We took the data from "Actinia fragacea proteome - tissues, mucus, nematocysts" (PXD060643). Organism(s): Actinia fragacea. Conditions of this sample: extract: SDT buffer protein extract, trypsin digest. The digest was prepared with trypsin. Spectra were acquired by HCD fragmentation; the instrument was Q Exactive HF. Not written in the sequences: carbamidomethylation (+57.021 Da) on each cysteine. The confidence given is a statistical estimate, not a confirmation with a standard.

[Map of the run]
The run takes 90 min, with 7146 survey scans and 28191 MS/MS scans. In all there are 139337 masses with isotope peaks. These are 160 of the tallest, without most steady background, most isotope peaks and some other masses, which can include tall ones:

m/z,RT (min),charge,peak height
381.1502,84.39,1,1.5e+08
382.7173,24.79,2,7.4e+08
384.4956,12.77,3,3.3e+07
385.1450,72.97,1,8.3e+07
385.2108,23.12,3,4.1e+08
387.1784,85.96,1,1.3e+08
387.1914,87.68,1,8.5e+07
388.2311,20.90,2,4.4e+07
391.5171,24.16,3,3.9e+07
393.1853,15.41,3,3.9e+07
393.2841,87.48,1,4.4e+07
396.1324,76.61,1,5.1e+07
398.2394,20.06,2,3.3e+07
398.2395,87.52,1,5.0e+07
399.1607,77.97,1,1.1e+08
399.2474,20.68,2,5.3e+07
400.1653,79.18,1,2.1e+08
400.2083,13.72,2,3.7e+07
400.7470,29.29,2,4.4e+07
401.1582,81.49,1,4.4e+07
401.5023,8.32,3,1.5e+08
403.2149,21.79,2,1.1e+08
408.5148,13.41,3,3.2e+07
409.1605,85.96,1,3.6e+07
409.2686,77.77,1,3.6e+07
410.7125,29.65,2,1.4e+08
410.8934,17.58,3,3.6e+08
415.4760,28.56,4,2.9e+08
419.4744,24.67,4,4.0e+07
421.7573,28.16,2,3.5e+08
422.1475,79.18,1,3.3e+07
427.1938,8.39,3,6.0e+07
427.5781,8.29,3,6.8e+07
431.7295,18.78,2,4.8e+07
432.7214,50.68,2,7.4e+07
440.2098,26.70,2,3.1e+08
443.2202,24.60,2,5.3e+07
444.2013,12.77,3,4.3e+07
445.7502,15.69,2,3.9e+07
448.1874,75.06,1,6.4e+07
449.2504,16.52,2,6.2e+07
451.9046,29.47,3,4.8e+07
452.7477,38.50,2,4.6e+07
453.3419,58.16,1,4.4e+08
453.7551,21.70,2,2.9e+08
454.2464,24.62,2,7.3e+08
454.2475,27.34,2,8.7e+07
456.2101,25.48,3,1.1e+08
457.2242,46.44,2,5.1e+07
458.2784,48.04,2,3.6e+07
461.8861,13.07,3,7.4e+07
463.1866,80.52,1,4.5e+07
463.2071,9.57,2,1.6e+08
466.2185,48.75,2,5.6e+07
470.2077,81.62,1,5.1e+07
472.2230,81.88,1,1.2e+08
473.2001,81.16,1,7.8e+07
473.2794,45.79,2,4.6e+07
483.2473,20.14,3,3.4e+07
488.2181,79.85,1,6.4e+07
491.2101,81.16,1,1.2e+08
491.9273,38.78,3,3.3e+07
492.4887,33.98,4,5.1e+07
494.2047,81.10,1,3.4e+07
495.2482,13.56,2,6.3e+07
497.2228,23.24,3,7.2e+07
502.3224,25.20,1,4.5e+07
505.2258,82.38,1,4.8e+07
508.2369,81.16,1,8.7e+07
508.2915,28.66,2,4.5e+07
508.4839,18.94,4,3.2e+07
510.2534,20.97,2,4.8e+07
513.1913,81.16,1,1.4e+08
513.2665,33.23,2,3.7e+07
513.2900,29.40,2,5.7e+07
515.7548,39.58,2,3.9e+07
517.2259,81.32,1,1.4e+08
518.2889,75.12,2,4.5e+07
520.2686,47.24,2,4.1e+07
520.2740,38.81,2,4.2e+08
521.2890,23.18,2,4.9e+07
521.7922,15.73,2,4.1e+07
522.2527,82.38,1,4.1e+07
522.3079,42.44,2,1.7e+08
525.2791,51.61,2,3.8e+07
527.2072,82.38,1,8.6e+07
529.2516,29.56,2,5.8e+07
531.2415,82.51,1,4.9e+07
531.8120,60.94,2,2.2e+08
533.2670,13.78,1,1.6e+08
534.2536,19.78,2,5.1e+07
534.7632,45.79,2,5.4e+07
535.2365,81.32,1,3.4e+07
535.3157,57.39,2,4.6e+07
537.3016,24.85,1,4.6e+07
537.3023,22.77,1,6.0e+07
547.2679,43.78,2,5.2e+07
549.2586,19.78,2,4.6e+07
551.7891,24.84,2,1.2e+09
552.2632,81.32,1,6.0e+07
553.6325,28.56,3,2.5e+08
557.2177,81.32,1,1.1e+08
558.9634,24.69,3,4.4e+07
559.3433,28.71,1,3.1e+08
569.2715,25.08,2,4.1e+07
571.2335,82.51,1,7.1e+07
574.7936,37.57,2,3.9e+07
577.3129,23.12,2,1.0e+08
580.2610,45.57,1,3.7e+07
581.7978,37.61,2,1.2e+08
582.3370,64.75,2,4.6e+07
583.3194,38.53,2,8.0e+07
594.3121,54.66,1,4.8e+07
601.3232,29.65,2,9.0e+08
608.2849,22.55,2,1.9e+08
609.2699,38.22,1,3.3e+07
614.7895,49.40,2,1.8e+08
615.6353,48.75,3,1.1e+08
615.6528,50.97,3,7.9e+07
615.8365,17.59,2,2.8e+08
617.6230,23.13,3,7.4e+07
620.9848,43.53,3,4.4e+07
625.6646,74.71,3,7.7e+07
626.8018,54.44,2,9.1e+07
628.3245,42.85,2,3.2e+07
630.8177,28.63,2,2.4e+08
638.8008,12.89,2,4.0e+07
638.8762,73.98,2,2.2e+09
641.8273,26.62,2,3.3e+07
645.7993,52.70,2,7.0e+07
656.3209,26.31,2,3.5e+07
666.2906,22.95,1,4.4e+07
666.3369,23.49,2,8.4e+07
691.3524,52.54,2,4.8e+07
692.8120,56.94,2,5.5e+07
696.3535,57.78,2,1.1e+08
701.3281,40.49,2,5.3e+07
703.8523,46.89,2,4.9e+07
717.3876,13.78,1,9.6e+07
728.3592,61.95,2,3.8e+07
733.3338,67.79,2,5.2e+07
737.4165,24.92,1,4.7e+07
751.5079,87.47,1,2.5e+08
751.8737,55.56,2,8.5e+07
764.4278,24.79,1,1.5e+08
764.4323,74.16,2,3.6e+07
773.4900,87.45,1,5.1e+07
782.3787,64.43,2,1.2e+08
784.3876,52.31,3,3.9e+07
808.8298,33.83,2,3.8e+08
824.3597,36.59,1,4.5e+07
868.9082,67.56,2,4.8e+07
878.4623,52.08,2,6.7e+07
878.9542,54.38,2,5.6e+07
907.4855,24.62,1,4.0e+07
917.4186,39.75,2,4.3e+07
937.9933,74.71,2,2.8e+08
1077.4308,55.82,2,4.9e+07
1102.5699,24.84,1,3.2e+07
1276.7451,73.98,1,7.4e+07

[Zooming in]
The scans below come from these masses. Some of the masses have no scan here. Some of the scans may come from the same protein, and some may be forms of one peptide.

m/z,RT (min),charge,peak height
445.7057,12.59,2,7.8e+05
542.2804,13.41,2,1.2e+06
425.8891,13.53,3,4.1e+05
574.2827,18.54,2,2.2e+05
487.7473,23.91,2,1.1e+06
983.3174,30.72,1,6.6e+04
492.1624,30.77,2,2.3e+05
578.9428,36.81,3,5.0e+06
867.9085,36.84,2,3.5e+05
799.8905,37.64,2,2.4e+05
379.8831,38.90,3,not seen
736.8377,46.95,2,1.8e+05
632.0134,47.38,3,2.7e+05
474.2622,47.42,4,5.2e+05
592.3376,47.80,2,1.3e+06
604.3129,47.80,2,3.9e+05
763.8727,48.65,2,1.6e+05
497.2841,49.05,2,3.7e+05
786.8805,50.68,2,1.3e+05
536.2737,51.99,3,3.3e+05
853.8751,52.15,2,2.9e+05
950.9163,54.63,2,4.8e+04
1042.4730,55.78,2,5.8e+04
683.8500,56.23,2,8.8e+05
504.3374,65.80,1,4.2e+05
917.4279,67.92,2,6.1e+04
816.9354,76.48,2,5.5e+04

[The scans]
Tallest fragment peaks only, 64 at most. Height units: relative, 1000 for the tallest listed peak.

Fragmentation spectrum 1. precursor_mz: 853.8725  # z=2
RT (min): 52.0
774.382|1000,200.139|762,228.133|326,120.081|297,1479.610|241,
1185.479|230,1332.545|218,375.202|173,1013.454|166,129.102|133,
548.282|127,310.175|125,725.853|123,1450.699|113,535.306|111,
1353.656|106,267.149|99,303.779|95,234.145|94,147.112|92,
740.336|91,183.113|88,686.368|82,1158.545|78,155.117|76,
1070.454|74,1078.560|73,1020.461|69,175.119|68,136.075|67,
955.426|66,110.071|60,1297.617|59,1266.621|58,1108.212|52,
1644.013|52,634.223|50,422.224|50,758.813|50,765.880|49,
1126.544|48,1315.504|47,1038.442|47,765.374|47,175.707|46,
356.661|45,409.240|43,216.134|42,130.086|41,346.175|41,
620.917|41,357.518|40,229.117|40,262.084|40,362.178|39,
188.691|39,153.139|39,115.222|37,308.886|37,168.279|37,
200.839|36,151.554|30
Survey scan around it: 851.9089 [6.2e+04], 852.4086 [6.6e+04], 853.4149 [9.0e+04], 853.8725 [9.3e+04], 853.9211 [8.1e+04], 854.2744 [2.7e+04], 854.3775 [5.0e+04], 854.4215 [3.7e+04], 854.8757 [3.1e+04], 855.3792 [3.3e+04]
Annotated peaks:
- y1 +K, 147.11
- y2 +Y, 310.18
- y3 +V, 409.24
- y6 +CGN, 740.34
- y8 +NT, 955.43
- y9 +D, 1070.45
- y10 +D, 1185.48
- y11 +F, 1332.55
- y12 +F, 1479.61
- b2 +NI, 228.13
- b3 +F, 375.20
- y1-H2O, 129.10
- y1-NH3, 130.09
- a2, 200.14
- TC internal, 262.08
- immonium F, 120.08
- immonium Y, 136.08
Proposed peptide: NIFFDDNTCGNVYK
Probability correct: 0.99
From: Cuticle collagen 1-like (LOC116299669, A0A6P8IDG1, Actinia tenebrosa)

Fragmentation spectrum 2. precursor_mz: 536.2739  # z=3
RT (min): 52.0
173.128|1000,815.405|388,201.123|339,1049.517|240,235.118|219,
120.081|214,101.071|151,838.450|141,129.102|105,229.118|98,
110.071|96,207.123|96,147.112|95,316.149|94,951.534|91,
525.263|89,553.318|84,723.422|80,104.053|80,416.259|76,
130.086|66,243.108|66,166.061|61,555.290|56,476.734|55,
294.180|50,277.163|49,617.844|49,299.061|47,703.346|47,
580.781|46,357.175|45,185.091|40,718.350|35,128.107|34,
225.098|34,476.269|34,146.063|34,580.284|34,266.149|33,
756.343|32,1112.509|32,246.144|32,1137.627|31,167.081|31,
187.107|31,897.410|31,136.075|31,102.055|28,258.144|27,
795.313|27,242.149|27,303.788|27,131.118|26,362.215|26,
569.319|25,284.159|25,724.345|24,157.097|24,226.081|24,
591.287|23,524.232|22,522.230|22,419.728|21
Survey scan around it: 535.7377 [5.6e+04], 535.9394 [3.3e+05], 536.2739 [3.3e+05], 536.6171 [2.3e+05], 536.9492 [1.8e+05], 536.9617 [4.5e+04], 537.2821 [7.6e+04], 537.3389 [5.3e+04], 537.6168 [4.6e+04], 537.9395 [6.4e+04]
Annotated peaks:
- y4, 416.26
- y5 +H, 553.32
- y5++, 277.16
- y7 +GI, 723.42
- y7++, 362.22
- y8 +D, 838.45
- y8++, 419.73
- y9 +I, 951.53
- y9++, 476.27
- y11 +SV, 1137.63
- y11++, 569.32
- y12++ +P, 617.84
- b2 +[Gln->pyro-Glu]-QN, 226.08
- immonium Q, 101.07
- immonium M, 104.05
- immonium H, 110.07
Proposed peptide: [Gln->pyro-Glu]-QNM[Oxidation]PSVIDGIHALGR
Probability correct: 0.90
From: Transgelin-3-like (LOC116290246, A0A6P8H9H3, Actinia tenebrosa)

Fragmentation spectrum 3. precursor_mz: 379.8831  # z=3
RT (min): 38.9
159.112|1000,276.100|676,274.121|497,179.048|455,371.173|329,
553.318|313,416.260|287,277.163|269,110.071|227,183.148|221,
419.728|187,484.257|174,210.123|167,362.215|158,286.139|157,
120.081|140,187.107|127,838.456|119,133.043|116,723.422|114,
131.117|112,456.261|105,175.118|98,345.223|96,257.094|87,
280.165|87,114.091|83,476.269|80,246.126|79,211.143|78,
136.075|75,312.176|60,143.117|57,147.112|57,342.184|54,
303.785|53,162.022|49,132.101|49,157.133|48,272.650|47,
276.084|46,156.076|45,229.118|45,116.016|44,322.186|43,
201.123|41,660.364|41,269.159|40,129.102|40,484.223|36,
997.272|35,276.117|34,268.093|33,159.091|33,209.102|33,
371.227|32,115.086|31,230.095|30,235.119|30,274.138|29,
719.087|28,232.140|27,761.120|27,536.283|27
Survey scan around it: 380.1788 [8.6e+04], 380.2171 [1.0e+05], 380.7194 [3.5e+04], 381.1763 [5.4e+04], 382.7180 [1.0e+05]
Compared with scan 2, the neutral mass is about 469.17 Da lighter. Shared peaks include scan 2's y4, y5, y5++, y7, y7++, y8, y8++ and y9++.
Annotated peaks:
- y1 +R, 175.12
- y2 +G, 232.14
- y3 +L, 345.22
- y4 +A, 416.26
- y5 +H, 553.32
- y5++, 277.16
- y7 +GI, 723.42
- y7++, 362.22
- y8 +D, 838.46
- y8++, 419.73
- y9++ +I, 476.27
- b2 +SV, 187.11
- a2, 159.11
- IDG internal, 286.14
- IHA internal, 322.19
- immonium H, 110.07
Proposed peptide: SVIDGIHALGR
Probability correct: 0.99
From: Transgelin-3-like (LOC116290246, A0A6P8H9H3, Actinia tenebrosa)

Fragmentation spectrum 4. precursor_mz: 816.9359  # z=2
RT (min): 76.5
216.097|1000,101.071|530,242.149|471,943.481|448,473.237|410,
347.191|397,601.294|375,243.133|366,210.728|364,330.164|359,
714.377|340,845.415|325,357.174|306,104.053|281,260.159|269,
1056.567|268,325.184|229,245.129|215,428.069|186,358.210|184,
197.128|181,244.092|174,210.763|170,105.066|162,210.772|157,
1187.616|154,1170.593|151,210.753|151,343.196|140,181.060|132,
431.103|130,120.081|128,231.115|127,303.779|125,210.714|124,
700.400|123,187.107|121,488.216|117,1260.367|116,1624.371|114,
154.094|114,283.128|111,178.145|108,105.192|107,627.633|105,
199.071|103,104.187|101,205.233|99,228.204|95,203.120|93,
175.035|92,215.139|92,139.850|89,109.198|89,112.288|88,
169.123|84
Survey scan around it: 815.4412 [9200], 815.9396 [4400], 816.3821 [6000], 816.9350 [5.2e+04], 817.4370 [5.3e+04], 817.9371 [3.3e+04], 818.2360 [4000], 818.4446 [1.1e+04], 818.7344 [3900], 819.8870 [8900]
Annotated peaks:
- y2 +QL, 260.16
- y3 +S, 347.19
- b2 +IT, 215.14
- b3 +Q, 343.20
- b6 +PFL, 700.40
- b8 +DQ, 943.48
- b9 +L, 1056.57
- b10 +M, 1187.62
- y2-H2O, 242.15
- y2-NH3, 243.13
- y3-NH3, 330.16
- b2-H2O, 197.13
- b3-H2O, 325.18
- LDQ internal, 357.17
- PFL internal, 358.21
- PFLD internal, 473.24
- DQLM internal, 488.22
- PFLDQ internal, 601.29
- PFLDQL internal, 714.38
- immonium Q, 101.07
- immonium M, 104.05
- immonium F, 120.08
Proposed peptide: ITQPFLDQLMVSQL
Probability correct: 0.99
From: Cuticle collagen 1-like (LOC116299669, A0A6P8IDG1, Actinia tenebrosa)

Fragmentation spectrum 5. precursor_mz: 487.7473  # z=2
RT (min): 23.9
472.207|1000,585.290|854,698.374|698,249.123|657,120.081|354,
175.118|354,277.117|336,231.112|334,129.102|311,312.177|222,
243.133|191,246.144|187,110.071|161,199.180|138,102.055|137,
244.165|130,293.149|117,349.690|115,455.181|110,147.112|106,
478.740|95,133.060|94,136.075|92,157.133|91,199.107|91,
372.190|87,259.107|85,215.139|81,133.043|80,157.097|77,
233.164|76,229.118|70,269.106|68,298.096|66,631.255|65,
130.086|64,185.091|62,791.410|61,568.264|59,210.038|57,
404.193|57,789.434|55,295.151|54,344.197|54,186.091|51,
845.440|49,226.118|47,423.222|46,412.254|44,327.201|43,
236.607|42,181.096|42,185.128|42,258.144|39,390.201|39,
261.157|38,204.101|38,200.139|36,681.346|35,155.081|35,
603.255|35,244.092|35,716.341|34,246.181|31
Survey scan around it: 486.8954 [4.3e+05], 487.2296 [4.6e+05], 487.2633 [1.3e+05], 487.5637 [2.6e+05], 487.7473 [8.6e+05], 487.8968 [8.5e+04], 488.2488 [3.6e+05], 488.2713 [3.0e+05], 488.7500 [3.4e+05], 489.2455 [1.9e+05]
Annotated peaks:
- y1 +R, 175.12
- y2 +H, 312.18
- y3 +C, 472.21
- y4 +I, 585.29
- y4++, 293.15
- y5 +L, 698.37
- y5++, 349.69
- y6 +F, 845.44
- y6++, 423.22
- b2 +EF, 277.12
- b3 +L, 390.20
- y2-NH3, 295.15
- y3-NH3, 455.18
- y4-NH3, 568.26
- y5-NH3, 681.35
- b2-H2O, 259.11
- b3-H2O, 372.19
- a1, 102.06
- a2, 249.12
- prec-H2O++, 478.74
- FL-CO internal, 233.16
- FL internal, 261.16
- CH internal, 298.10
- immonium H, 110.07
- immonium F, 120.08
- immonium C(cam), 133.04
Proposed peptide: EFLICHR
Probability correct: 0.99
From: Uncharacterized protein LOC116296656 (LOC116296656, A0A6P8I6C6, Actinia tenebrosa)

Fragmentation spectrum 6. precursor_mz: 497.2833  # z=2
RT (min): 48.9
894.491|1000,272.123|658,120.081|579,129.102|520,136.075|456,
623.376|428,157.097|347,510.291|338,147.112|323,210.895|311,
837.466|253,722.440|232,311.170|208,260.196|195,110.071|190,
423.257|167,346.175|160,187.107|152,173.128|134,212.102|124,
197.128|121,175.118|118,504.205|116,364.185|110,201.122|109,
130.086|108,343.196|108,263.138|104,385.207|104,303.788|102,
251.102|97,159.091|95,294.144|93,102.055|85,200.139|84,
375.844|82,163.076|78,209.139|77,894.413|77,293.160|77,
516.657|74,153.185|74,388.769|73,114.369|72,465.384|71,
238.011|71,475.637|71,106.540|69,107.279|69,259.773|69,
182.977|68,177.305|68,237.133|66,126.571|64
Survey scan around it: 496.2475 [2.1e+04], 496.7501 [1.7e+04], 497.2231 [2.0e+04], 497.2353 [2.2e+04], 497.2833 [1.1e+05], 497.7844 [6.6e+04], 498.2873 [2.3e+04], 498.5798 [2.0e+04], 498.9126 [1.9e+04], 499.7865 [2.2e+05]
Annotated peaks:
- y1 +K, 147.11
- y6, 722.44
- y7 +D, 837.47
- y8 +G, 894.49
- b2 +VG, 157.10
- b3 +D, 272.12
- b4 +I, 385.21
- y1-NH3, 130.09
- a2, 129.10
- VS internal, 187.11
- YV internal, 263.14
- immonium Y, 136.08
Proposed peptide: VGDIIYVSK
Probability correct: 0.99
From: RING-type E3 ubiquitin transferase (LOC116286887, A0A6P8GYP5, Actinia tenebrosa)

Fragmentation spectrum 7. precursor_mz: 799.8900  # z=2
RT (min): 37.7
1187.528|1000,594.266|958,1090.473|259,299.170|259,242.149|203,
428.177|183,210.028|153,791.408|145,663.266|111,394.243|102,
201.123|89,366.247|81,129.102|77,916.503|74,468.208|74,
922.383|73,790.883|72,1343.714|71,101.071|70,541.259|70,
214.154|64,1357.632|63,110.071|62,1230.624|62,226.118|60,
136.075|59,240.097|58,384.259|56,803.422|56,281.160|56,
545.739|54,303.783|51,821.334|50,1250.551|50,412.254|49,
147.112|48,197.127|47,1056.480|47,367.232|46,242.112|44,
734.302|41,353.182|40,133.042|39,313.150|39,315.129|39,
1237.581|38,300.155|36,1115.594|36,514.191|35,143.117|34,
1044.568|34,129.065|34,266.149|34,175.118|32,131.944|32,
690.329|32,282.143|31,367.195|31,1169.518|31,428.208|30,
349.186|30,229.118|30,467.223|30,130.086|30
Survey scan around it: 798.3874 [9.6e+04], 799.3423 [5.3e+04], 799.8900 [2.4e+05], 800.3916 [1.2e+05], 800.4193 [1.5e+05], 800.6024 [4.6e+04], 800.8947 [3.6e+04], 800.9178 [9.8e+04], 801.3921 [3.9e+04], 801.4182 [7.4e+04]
Annotated peaks:
- y1 +R, 175.12
- y5, 663.27
- y6 +A, 734.30
- y7 +S, 821.33
- y8 +T, 922.38
- y10 +PA, 1090.47
- y10++, 545.74
- y11 +P, 1187.53
- y11++, 594.27
- y13 +GL, 1357.63
- b2 +QL, 242.15
- b3 +G, 299.17
- b4 +L, 412.25
- y11-H2O, 1169.52
- b3-H2O, 281.16
- b3-NH3, 282.14
- b4-H2O, 394.24
- a1, 101.07
- a2, 214.15
- a4, 384.26
- prec-H2O++, 790.88
- PPA internal, 266.15
- PPAT internal, 367.20
- immonium C(cam), 133.04
Proposed peptide: QLGLPPATSAPCCAR
Probability correct: 0.99
From: Deleted in malignant brain tumors 1 protein-like (LOC116299051, A0A6P8I4Q3, Actinia tenebrosa)
Probable second peptide in the scan: QQLDAQLTENNVVK, charge 2, m/z 800.42; its peaks: y1 147.11, y7 803.42, y8 916.50, y9 1044.57, y10 1115.59, y11 1230.62, y12 1343.71

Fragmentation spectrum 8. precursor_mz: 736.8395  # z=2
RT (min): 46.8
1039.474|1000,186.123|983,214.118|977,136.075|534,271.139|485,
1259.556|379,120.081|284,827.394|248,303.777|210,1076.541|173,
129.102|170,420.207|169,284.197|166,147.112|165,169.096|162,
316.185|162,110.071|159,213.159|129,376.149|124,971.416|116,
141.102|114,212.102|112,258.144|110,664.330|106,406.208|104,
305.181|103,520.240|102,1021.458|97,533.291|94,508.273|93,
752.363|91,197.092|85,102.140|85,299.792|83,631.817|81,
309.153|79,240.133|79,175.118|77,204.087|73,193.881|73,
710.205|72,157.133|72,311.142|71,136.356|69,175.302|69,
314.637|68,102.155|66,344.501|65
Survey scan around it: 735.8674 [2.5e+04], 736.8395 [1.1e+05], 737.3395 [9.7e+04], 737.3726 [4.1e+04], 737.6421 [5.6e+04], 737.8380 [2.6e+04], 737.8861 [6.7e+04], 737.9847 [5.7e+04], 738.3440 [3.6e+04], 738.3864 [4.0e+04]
Annotated peaks:
- y1 +K, 147.11
- y3 +SA, 305.18
- y4 +D, 420.21
- y5 +L, 533.29
- y6 +M, 664.33
- y7 +Y, 827.39
- y9 +PD, 1039.47
- y9++, 520.24
- y11 +GY, 1259.56
- b2 +NV, 214.12
- b3 +G, 271.14
- y1-H2O, 129.10
- y9-H2O, 1021.46
- b2-NH3, 197.09
- a2, 186.12
- YPD internal, 376.15
- immonium Y, 136.08
Proposed peptide: NVGYPDYMLDSAK
Probability correct: 0.99
From: Endothelin-converting enzyme 1-like (LOC116299037, A0A6P8I6D8, Actinia tenebrosa)

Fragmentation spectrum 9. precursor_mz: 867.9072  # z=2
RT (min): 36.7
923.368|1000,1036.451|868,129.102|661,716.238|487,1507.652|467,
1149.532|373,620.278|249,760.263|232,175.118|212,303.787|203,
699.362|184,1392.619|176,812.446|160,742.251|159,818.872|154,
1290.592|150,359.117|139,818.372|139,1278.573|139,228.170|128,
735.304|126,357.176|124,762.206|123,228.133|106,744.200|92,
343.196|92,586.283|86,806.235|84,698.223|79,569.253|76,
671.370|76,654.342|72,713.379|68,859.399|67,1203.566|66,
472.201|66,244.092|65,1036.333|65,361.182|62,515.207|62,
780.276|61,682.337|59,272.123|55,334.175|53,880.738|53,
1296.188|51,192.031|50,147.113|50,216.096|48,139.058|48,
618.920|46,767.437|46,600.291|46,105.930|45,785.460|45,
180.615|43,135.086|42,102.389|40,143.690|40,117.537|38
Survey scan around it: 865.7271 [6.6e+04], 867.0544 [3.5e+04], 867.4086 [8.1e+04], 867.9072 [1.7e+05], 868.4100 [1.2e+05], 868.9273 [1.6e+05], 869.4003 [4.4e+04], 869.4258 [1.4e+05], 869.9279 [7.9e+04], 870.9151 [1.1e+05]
Annotated peaks:
- y1 +R, 175.12
- y3 +GE, 361.18
- y5 +VC, 620.28
- y6 +D, 735.30
- y8 +GM, 923.37
- y9 +I, 1036.45
- y10 +I, 1149.53
- y11 +E, 1278.57
- y12 +N, 1392.62
- y13 +D, 1507.65
- y14++ +K, 818.37
- b2 +VK, 228.17
- b3 +D, 343.20
- b5 +NE, 586.28
- b6 +I, 699.36
- b7 +I, 812.45
- b5-NH3, 569.25
- b6-NH3, 682.34
- a6, 671.37
- prec-NH3++, 859.40
- NE-CO internal, 216.10
- NE internal, 244.09
- NEI internal, 357.18
- DNE internal, 359.12
- DNEI internal, 472.20
- y14++ 13C, 818.87
Proposed peptide: VKDNEIIGMDVCGER
Probability correct: 0.99
From: Uncharacterized protein LOC116296656 (LOC116296656, A0A6P8I6C6, Actinia tenebrosa)

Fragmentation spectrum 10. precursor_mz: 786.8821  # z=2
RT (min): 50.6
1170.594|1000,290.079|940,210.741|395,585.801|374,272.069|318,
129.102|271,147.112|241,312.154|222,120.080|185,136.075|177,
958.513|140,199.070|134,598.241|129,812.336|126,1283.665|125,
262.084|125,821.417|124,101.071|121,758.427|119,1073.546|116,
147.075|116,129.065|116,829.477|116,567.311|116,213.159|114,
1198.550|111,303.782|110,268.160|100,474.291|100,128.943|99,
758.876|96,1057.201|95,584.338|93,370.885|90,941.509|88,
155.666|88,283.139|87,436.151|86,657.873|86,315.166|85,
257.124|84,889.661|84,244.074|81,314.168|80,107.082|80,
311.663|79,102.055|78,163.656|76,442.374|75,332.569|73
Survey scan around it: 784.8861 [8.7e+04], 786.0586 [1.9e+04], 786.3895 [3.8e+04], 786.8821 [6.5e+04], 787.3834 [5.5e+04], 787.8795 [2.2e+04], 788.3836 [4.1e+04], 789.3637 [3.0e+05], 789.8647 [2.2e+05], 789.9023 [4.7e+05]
Annotated peaks:
- y1 +K, 147.11
- y4 +DVL, 474.29
- y7 +NAV, 758.43
- y8 +A, 829.48
- y9 +E, 958.51
- y10 +D, 1073.55
- y11 +P, 1170.59
- y11++, 585.80
- y12 +I, 1283.67
- b2 +EC, 290.08
- y1-H2O, 129.10
- b2-H2O, 272.07
- a1, 102.06
- a2, 262.08
- VL internal, 213.16
- ANA internal, 257.12
- VDV internal, 314.17
- PDEANA internal, 598.24
Proposed peptide: ECIPDEANAVDVLK
Probability correct: 0.99
From: Cuticle collagen 1-like (LOC116299669, A0A6P8IDG1, Actinia tenebrosa)

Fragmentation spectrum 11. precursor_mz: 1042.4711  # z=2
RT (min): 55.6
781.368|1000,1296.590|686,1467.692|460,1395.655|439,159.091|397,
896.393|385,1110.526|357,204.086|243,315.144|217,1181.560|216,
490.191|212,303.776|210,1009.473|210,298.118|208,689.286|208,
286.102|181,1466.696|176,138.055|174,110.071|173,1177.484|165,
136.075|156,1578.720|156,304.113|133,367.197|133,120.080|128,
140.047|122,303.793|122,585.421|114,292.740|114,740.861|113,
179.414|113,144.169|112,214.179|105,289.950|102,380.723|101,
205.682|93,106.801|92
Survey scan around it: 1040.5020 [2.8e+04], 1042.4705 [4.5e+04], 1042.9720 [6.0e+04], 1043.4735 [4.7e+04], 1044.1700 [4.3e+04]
Annotated peaks:
- y3 +GYK, 367.20
- y7, 781.37
- y8 +D, 896.39
- y9 +I, 1009.47
- y10 +T, 1110.53
- y11 +A, 1181.56
- y12 +D, 1296.59
- y13 +V, 1395.66
- y14 +A, 1466.70
- b3 +SSE, 304.11
- b4 +W, 490.19
- b6 +QA, 689.29
- b3-H2O, 286.10
- WQ internal, 315.14
- immonium Y, 136.08
- immonium W, 159.09
Proposed peptide: SSEWQAVDATIDPTSEGYK
Probability correct: 0.99
From: Uncharacterized protein LOC116296656 (LOC116296656, A0A6P8I6C6, Actinia tenebrosa)

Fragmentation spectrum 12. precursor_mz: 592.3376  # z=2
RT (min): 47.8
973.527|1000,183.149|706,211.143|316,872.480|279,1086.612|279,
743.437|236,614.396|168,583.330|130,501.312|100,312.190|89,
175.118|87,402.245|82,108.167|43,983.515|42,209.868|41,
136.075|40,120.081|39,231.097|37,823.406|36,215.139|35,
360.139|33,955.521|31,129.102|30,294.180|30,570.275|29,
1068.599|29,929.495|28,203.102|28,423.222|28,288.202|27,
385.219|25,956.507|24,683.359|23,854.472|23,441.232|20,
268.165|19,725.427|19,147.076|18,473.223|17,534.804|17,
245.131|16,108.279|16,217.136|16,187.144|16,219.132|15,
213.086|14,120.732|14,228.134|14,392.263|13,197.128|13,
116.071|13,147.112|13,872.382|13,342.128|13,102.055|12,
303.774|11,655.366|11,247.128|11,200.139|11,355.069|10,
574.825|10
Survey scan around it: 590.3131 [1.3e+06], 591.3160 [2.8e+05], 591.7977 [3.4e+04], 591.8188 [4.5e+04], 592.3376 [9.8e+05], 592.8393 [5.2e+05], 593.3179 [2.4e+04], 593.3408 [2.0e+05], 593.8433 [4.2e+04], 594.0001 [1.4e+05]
Annotated peaks:
- y1 +R, 175.12
- y2 +I, 288.20
- y3 +N, 402.25
- y4 +V, 501.31
- y5 +L, 614.40
- y6 +E, 743.44
- y7 +E, 872.48
- y8 +T, 973.53
- y9 +L, 1086.61
- b2 +PL, 211.14
- b3 +T, 312.19
- b4 +E, 441.23
- b5 +E, 570.28
- b6 +L, 683.36
- y3-NH3, 385.22
- y6-H2O, 725.43
- y7-H2O, 854.47
- y8-H2O, 955.52
- y8-NH3, 956.51
- y9-H2O, 1068.60
- y9-H2O++, 534.80
- b3-H2O, 294.18
- b4-H2O, 423.22
- a2, 183.15
- a6, 655.37
- prec-H2O++, 583.33
- LT-CO internal, 187.14
- LT-H2O internal, 197.13
- NI-CO internal, 200.14
- TE-CO internal, 203.10
- TE-H2O internal, 213.09
- LT internal, 215.14
- NI internal, 228.13
- TE internal, 231.10
- TEE-H2O internal, 342.13
- TEE internal, 360.14
- LTEE internal, 473.22
- immonium E, 102.06
Proposed peptide: PLTEELVNIR
Probability correct: 0.99
From: Uncharacterized protein LOC116308307 (LOC116308307, A0A6P8J3G8, Actinia tenebrosa)

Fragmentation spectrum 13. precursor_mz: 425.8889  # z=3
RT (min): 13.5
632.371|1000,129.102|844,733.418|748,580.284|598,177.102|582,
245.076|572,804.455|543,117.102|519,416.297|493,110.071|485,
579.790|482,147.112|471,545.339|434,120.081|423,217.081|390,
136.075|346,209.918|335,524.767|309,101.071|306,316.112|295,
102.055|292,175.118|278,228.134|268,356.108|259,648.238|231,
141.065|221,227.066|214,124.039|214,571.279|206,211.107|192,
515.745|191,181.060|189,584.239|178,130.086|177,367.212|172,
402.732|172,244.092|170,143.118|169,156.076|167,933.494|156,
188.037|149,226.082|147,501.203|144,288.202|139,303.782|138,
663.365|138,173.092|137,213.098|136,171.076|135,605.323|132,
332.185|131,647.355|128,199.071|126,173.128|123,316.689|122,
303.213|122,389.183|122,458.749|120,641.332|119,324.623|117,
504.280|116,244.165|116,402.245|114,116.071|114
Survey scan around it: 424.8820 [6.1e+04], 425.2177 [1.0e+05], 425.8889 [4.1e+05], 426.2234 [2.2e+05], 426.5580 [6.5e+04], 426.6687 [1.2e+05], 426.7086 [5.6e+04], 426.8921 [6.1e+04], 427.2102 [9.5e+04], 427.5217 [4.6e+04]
Annotated peaks:
- y1 +K, 147.11
- y2 +R, 303.21
- y3 +L, 416.30
- y4 +E, 545.34
- y5 +S, 632.37
- y5++, 316.69
- y6 +T, 733.42
- y6++, 367.21
- y7 +A, 804.46
- y7++, 402.73
- y8 +E, 933.49
- y9++ +D, 524.77
- b2 +VQ, 228.13
- y1-H2O, 129.10
- y1-NH3, 130.09
- y10-H2O++, 579.79
- y10-NH3++, 580.28
- b2-NH3, 211.11
- DEA internal, 316.11
- immonium Q, 101.07
- immonium E, 102.06
Proposed peptide: VQDEATSELRK
Probability correct: 0.99
From: Shootin-1-like isoform X1 (LOC116308419, A0A6P8J4T2, Actinia tenebrosa)

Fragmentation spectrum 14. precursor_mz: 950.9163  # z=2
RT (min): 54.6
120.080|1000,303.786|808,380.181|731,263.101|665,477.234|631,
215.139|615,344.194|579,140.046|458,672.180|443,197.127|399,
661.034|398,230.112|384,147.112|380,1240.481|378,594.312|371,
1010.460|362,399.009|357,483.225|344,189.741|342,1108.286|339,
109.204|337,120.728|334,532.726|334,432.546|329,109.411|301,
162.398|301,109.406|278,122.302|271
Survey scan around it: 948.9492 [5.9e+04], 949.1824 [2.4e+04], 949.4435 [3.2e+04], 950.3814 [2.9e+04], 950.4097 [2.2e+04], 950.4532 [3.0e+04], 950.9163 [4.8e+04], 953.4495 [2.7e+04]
Annotated peaks: none made
Proposed peptide: no peptide assigned

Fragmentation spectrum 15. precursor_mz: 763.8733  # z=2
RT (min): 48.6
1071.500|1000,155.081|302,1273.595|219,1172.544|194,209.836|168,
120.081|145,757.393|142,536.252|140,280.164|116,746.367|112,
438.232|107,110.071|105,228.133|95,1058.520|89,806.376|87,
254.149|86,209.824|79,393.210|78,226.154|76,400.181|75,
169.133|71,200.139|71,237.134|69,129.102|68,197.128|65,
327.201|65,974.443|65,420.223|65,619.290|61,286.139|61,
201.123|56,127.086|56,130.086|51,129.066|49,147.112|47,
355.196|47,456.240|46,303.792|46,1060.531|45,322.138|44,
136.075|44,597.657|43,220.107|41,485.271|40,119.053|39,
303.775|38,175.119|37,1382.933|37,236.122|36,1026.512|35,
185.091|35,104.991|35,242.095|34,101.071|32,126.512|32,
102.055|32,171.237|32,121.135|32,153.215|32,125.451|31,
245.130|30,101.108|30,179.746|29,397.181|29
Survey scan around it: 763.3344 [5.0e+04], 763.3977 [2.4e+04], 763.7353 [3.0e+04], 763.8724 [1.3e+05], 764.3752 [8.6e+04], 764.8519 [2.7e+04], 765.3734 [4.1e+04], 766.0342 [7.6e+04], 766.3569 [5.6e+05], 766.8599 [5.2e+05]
Annotated peaks:
- y1 +R, 175.12
- y6, 757.39
- y8 +GC, 974.44
- y9 +P, 1071.50
- y9++, 536.25
- y10 +T, 1172.54
- y11 +T, 1273.60
- b2 +GP, 155.08
- b3 +V, 254.15
- b4 +T, 355.20
- b5 +T, 456.24
- b5-H2O, 438.23
- a2, 127.09
- a3, 226.15
- a4, 327.20
- PV-CO internal, 169.13
- PV internal, 197.13
- VT internal, 201.12
- immonium E, 102.06
Proposed peptide: GPVTTPGCPEGWLR
Probability correct: 0.99
From: Uncharacterized protein LOC116296722 (LOC116296722, A0A6P8HZ03, Actinia tenebrosa)

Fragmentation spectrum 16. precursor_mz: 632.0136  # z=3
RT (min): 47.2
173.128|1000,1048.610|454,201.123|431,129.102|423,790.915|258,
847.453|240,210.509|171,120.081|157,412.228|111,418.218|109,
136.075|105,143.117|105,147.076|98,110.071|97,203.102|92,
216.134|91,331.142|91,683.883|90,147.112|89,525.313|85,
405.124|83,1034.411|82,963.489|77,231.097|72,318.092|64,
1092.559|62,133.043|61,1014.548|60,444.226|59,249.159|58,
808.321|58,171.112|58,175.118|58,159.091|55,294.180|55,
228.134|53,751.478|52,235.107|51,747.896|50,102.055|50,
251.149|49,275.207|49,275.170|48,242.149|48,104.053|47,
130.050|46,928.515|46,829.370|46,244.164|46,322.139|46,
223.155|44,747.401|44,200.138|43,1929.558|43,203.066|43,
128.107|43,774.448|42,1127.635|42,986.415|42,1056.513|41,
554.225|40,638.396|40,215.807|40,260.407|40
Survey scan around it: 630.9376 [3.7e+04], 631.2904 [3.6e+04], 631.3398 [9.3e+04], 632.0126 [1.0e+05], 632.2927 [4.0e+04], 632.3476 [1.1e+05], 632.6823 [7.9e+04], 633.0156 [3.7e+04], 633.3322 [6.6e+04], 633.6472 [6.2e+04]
Annotated peaks:
- y1 +K, 147.11
- y3 +GA, 275.17
- y4 +H, 412.23
- y5 +L, 525.31
- y6 +L, 638.40
- y7 +L, 751.48
- y10 +PAE, 1048.61
- y14++, 747.40
- y15++ +S, 790.92
- y16++ +I, 847.45
- b2 +SI, 201.12
- y1-H2O, 129.10
- y2-H2O, 200.14
- a2, 173.13
- SD internal, 203.07
- SK internal, 216.13
- LH-CO internal, 223.16
- LH internal, 251.15
- SDD internal, 318.09
- SDDS internal, 405.12
- immonium E, 102.06
- immonium H, 110.07
- y14++ 13C, 747.90
Proposed peptide: SIISDDSKPAELLLHGAK
Probability correct: 0.99
From: Uncharacterized protein LOC116296656 (LOC116296656, A0A6P8I6C6, Actinia tenebrosa)

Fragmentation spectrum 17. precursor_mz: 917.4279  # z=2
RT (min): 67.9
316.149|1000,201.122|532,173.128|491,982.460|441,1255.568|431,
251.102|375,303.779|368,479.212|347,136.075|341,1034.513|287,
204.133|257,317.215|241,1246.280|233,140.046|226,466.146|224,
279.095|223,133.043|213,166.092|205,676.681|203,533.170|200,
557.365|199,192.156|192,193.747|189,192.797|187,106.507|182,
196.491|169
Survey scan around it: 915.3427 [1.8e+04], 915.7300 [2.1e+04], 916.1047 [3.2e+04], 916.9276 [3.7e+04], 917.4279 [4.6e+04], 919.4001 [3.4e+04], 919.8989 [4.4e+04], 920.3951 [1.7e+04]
Annotated peaks: none made
Proposed peptide: unassigned

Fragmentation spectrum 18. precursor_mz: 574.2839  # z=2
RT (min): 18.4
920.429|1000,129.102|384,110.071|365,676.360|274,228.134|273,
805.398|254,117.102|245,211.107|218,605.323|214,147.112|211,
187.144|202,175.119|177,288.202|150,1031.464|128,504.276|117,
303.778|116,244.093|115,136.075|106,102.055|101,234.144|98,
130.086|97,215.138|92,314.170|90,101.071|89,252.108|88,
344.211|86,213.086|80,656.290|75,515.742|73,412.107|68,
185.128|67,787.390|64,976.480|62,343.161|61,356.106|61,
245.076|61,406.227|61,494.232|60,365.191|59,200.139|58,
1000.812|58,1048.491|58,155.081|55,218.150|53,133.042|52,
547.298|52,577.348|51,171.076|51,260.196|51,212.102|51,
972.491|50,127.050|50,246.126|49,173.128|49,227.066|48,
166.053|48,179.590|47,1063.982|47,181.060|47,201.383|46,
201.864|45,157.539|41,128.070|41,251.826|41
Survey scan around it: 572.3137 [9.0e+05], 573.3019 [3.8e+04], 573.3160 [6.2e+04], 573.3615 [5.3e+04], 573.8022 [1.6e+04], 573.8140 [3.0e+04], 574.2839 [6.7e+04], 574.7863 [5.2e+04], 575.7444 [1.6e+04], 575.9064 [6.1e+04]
Compared with scan 13, the neutral mass is about 128.09 Da lighter. The peaks in common include scan 13's b2. Moved by the same mass: scan 13's y2 to 175.12 (y1 here), y3 to 288.20 (y2 here), y5 to 504.28 (y4 here), y6 to 605.32 (y5 here), y7 to 676.36 (y6 here).
Annotated peaks:
- y1 +R, 175.12
- y2 +L, 288.20
- y4 +SE, 504.28
- y5 +T, 605.32
- y6 +A, 676.36
- y7 +E, 805.40
- y8 +D, 920.43
- y9 +Q, 1048.49
- b2 +VQ, 228.13
- b3 +D, 343.16
- y7-H2O, 787.39
- y9-NH3, 1031.46
- y9-H2O++, 515.74
- b2-NH3, 211.11
- a2, 200.14
- DE-H2O internal, 227.07
- QD internal, 244.09
- DE internal, 245.08
- immonium Q, 101.07
- immonium E, 102.06
Proposed peptide: VQDEATSELR
Probability correct: 0.99
From: Shootin-1-like isoform X1 (LOC116308419, A0A6P8J4T2, Actinia tenebrosa)

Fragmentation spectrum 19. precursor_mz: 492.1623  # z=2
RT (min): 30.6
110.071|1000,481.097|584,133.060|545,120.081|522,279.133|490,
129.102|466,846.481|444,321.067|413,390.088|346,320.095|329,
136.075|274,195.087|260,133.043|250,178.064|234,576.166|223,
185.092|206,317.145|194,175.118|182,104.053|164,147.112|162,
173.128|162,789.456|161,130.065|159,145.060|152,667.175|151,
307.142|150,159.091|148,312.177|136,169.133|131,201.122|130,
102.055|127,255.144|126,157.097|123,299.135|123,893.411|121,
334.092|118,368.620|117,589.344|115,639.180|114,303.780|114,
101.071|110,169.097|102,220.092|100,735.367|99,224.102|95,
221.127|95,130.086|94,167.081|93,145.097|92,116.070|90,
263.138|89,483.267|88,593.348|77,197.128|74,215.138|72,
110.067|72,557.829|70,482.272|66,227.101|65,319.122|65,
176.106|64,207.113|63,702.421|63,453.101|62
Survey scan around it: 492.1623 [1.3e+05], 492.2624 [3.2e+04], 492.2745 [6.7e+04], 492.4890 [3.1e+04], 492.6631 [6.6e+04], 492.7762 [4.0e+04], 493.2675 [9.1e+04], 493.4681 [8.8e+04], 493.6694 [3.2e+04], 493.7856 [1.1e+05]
Annotated peaks:
- y2 +GG, 133.06
- y3 +S, 220.09
- y4 +P, 317.15
- b2 +CC, 321.07
- b3 +C, 481.10
- b4 +W, 667.18
- y4-H2O, 299.14
- a1, 133.04
- a3, 453.10
- a4, 639.18
- immonium W, 159.09
Proposed peptide: CCCWPSGG
Probability correct: 0.99
From: Small cysteine-rich protein 2-like (Ate-SCRiP, A0A3P8MJV5, Actinia tenebrosa)

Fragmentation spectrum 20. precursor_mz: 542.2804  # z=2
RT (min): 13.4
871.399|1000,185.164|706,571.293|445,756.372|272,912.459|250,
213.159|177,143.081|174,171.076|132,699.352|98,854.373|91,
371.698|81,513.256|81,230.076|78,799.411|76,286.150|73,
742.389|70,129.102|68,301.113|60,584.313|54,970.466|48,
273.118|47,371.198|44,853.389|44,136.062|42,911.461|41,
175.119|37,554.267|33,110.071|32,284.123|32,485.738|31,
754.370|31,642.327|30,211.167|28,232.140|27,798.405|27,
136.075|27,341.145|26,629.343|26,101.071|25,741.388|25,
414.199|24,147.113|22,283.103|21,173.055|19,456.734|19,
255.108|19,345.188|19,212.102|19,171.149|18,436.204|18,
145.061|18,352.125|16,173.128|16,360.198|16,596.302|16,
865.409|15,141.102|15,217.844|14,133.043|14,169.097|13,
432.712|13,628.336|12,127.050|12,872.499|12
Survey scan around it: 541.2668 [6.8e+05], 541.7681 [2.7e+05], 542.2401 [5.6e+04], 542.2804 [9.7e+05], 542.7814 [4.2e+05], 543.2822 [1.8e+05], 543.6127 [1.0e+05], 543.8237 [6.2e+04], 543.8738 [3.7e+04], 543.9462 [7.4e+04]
Annotated peaks:
- y1 +R, 175.12
- y2 +G, 232.14
- y3 +Q, 360.20
- y5 +PN, 571.29
- y5++, 286.15
- y6 +A, 642.33
- y7 +G, 699.35
- y8 +G, 756.37
- y9 +N[Deamidated], 871.40
- y9++, 436.20
- y10 +V, 970.47
- y10++, 485.74
- b2 +LV, 213.16
- y5-NH3, 554.27
- y9-NH3, 854.37
- a2, 185.16
- AP-CO internal, 141.10
- N[Deamidated]G-CO internal, 145.06
- AP internal, 169.10
- N[Deamidated]G internal, 173.06
- PN internal, 212.10
- N[Deamidated]GG internal, 230.08
- N[Deamidated]GGA internal, 301.11
- immonium Q, 101.07
Proposed peptide: LVN[Deamidated]GGAPNQGR
Probability correct: 0.99
From: Deleted in malignant brain tumors 1 protein-like (LOC116299051, A0A6P8I4Q3, Actinia tenebrosa)

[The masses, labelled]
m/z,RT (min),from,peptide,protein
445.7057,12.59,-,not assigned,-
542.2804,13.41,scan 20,LVN[Deamidated]GGAPNQGR,Deleted in malignant brain tumors 1 protein-like (A0A6P8I4Q3)
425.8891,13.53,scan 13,VQDEATSELRK,Shootin-1-like isoform X1 (A0A6P8J4T2)
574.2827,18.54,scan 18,VQDEATSELR,Shootin-1-like isoform X1 (A0A6P8J4T2)
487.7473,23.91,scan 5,EFLICHR,Uncharacterized protein LOC116296656 (A0A6P8I6C6)
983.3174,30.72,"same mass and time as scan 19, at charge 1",CCCWPSGG,Ate-SCRiP
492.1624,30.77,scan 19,CCCWPSGG,Ate-SCRiP
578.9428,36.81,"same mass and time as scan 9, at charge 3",VKDNEIIGMDVCGER,Uncharacterized protein LOC116296656 (A0A6P8I6C6)
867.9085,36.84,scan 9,VKDNEIIGMDVCGER,Uncharacterized protein LOC116296656 (A0A6P8I6C6)
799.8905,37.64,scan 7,QLGLPPATSAPCCAR,Deleted in malignant brain tumors 1 protein-like (A0A6P8I4Q3)
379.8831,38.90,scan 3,SVIDGIHALGR,Transgelin-3-like (A0A6P8H9H3)
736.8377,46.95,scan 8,NVGYPDYMLDSAK,Endothelin-converting enzyme 1-like (A0A6P8I6D8)
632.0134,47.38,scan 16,SIISDDSKPAELLLHGAK,Uncharacterized protein LOC116296656 (A0A6P8I6C6)
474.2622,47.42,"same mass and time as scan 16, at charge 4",SIISDDSKPAELLLHGAK,Uncharacterized protein LOC116296656 (A0A6P8I6C6)
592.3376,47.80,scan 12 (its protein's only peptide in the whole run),PLTEELVNIR,Uncharacterized protein LOC116308307 (A0A6P8J3G8) (rests on one peptide)
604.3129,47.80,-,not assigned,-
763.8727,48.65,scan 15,GPVTTPGCPEGWLR,Uncharacterized protein LOC116296722 (A0A6P8HZ03)
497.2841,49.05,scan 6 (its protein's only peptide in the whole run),VGDIIYVSK,RING-type E3 ubiquitin transferase (A0A6P8GYP5) (rests on one peptide)
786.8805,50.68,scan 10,ECIPDEANAVDVLK,Cuticle collagen 1-like (A0A6P8IDG1)
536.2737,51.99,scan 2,[Gln->pyro-Glu]-QNM[Oxidation]PSVIDGIHALGR,Transgelin-3-like (A0A6P8H9H3)
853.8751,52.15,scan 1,NIFFDDNTCGNVYK,Cuticle collagen 1-like (A0A6P8IDG1)
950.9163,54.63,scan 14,not assigned,-
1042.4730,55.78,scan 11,SSEWQAVDATIDPTSEGYK,Uncharacterized protein LOC116296656 (A0A6P8I6C6)
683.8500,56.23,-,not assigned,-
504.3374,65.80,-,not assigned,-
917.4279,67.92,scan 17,not assigned,-
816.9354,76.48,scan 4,ITQPFLDQLMVSQL,Cuticle collagen 1-like (A0A6P8IDG1)

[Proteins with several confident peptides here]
- Scans 1, 4 and 10: 3 peptides of Cuticle collagen 1-like (LOC116299669, A0A6P8IDG1, Actinia tenebrosa). These scans cover residues 39-52, 237-250 and 257-270 of its 292 residues.
- Scans 2 and 3: 2 peptides of Transgelin-3-like (LOC116290246, A0A6P8H9H3, Actinia tenebrosa). These scans cover residues 115-129 of its 167 residues.
- Scans 5, 9, 11 and 16: 4 peptides of Uncharacterized protein LOC116296656 (LOC116296656, A0A6P8I6C6, Actinia tenebrosa). These scans cover residues 24-49, 64-81 and 96-110 of its 115 residues.
- Scans 7 and 20: 2 peptides of Deleted in malignant brain tumors 1 protein-like (LOC116299051, A0A6P8I4Q3, Actinia tenebrosa). These scans cover residues 130-140 and 168-182 of its 421 residues.
- Scans 13 and 18: 2 peptides of Shootin-1-like isoform X1 (LOC116308419, A0A6P8J4T2, Actinia tenebrosa). These scans cover residues 531-541 of its 618 residues.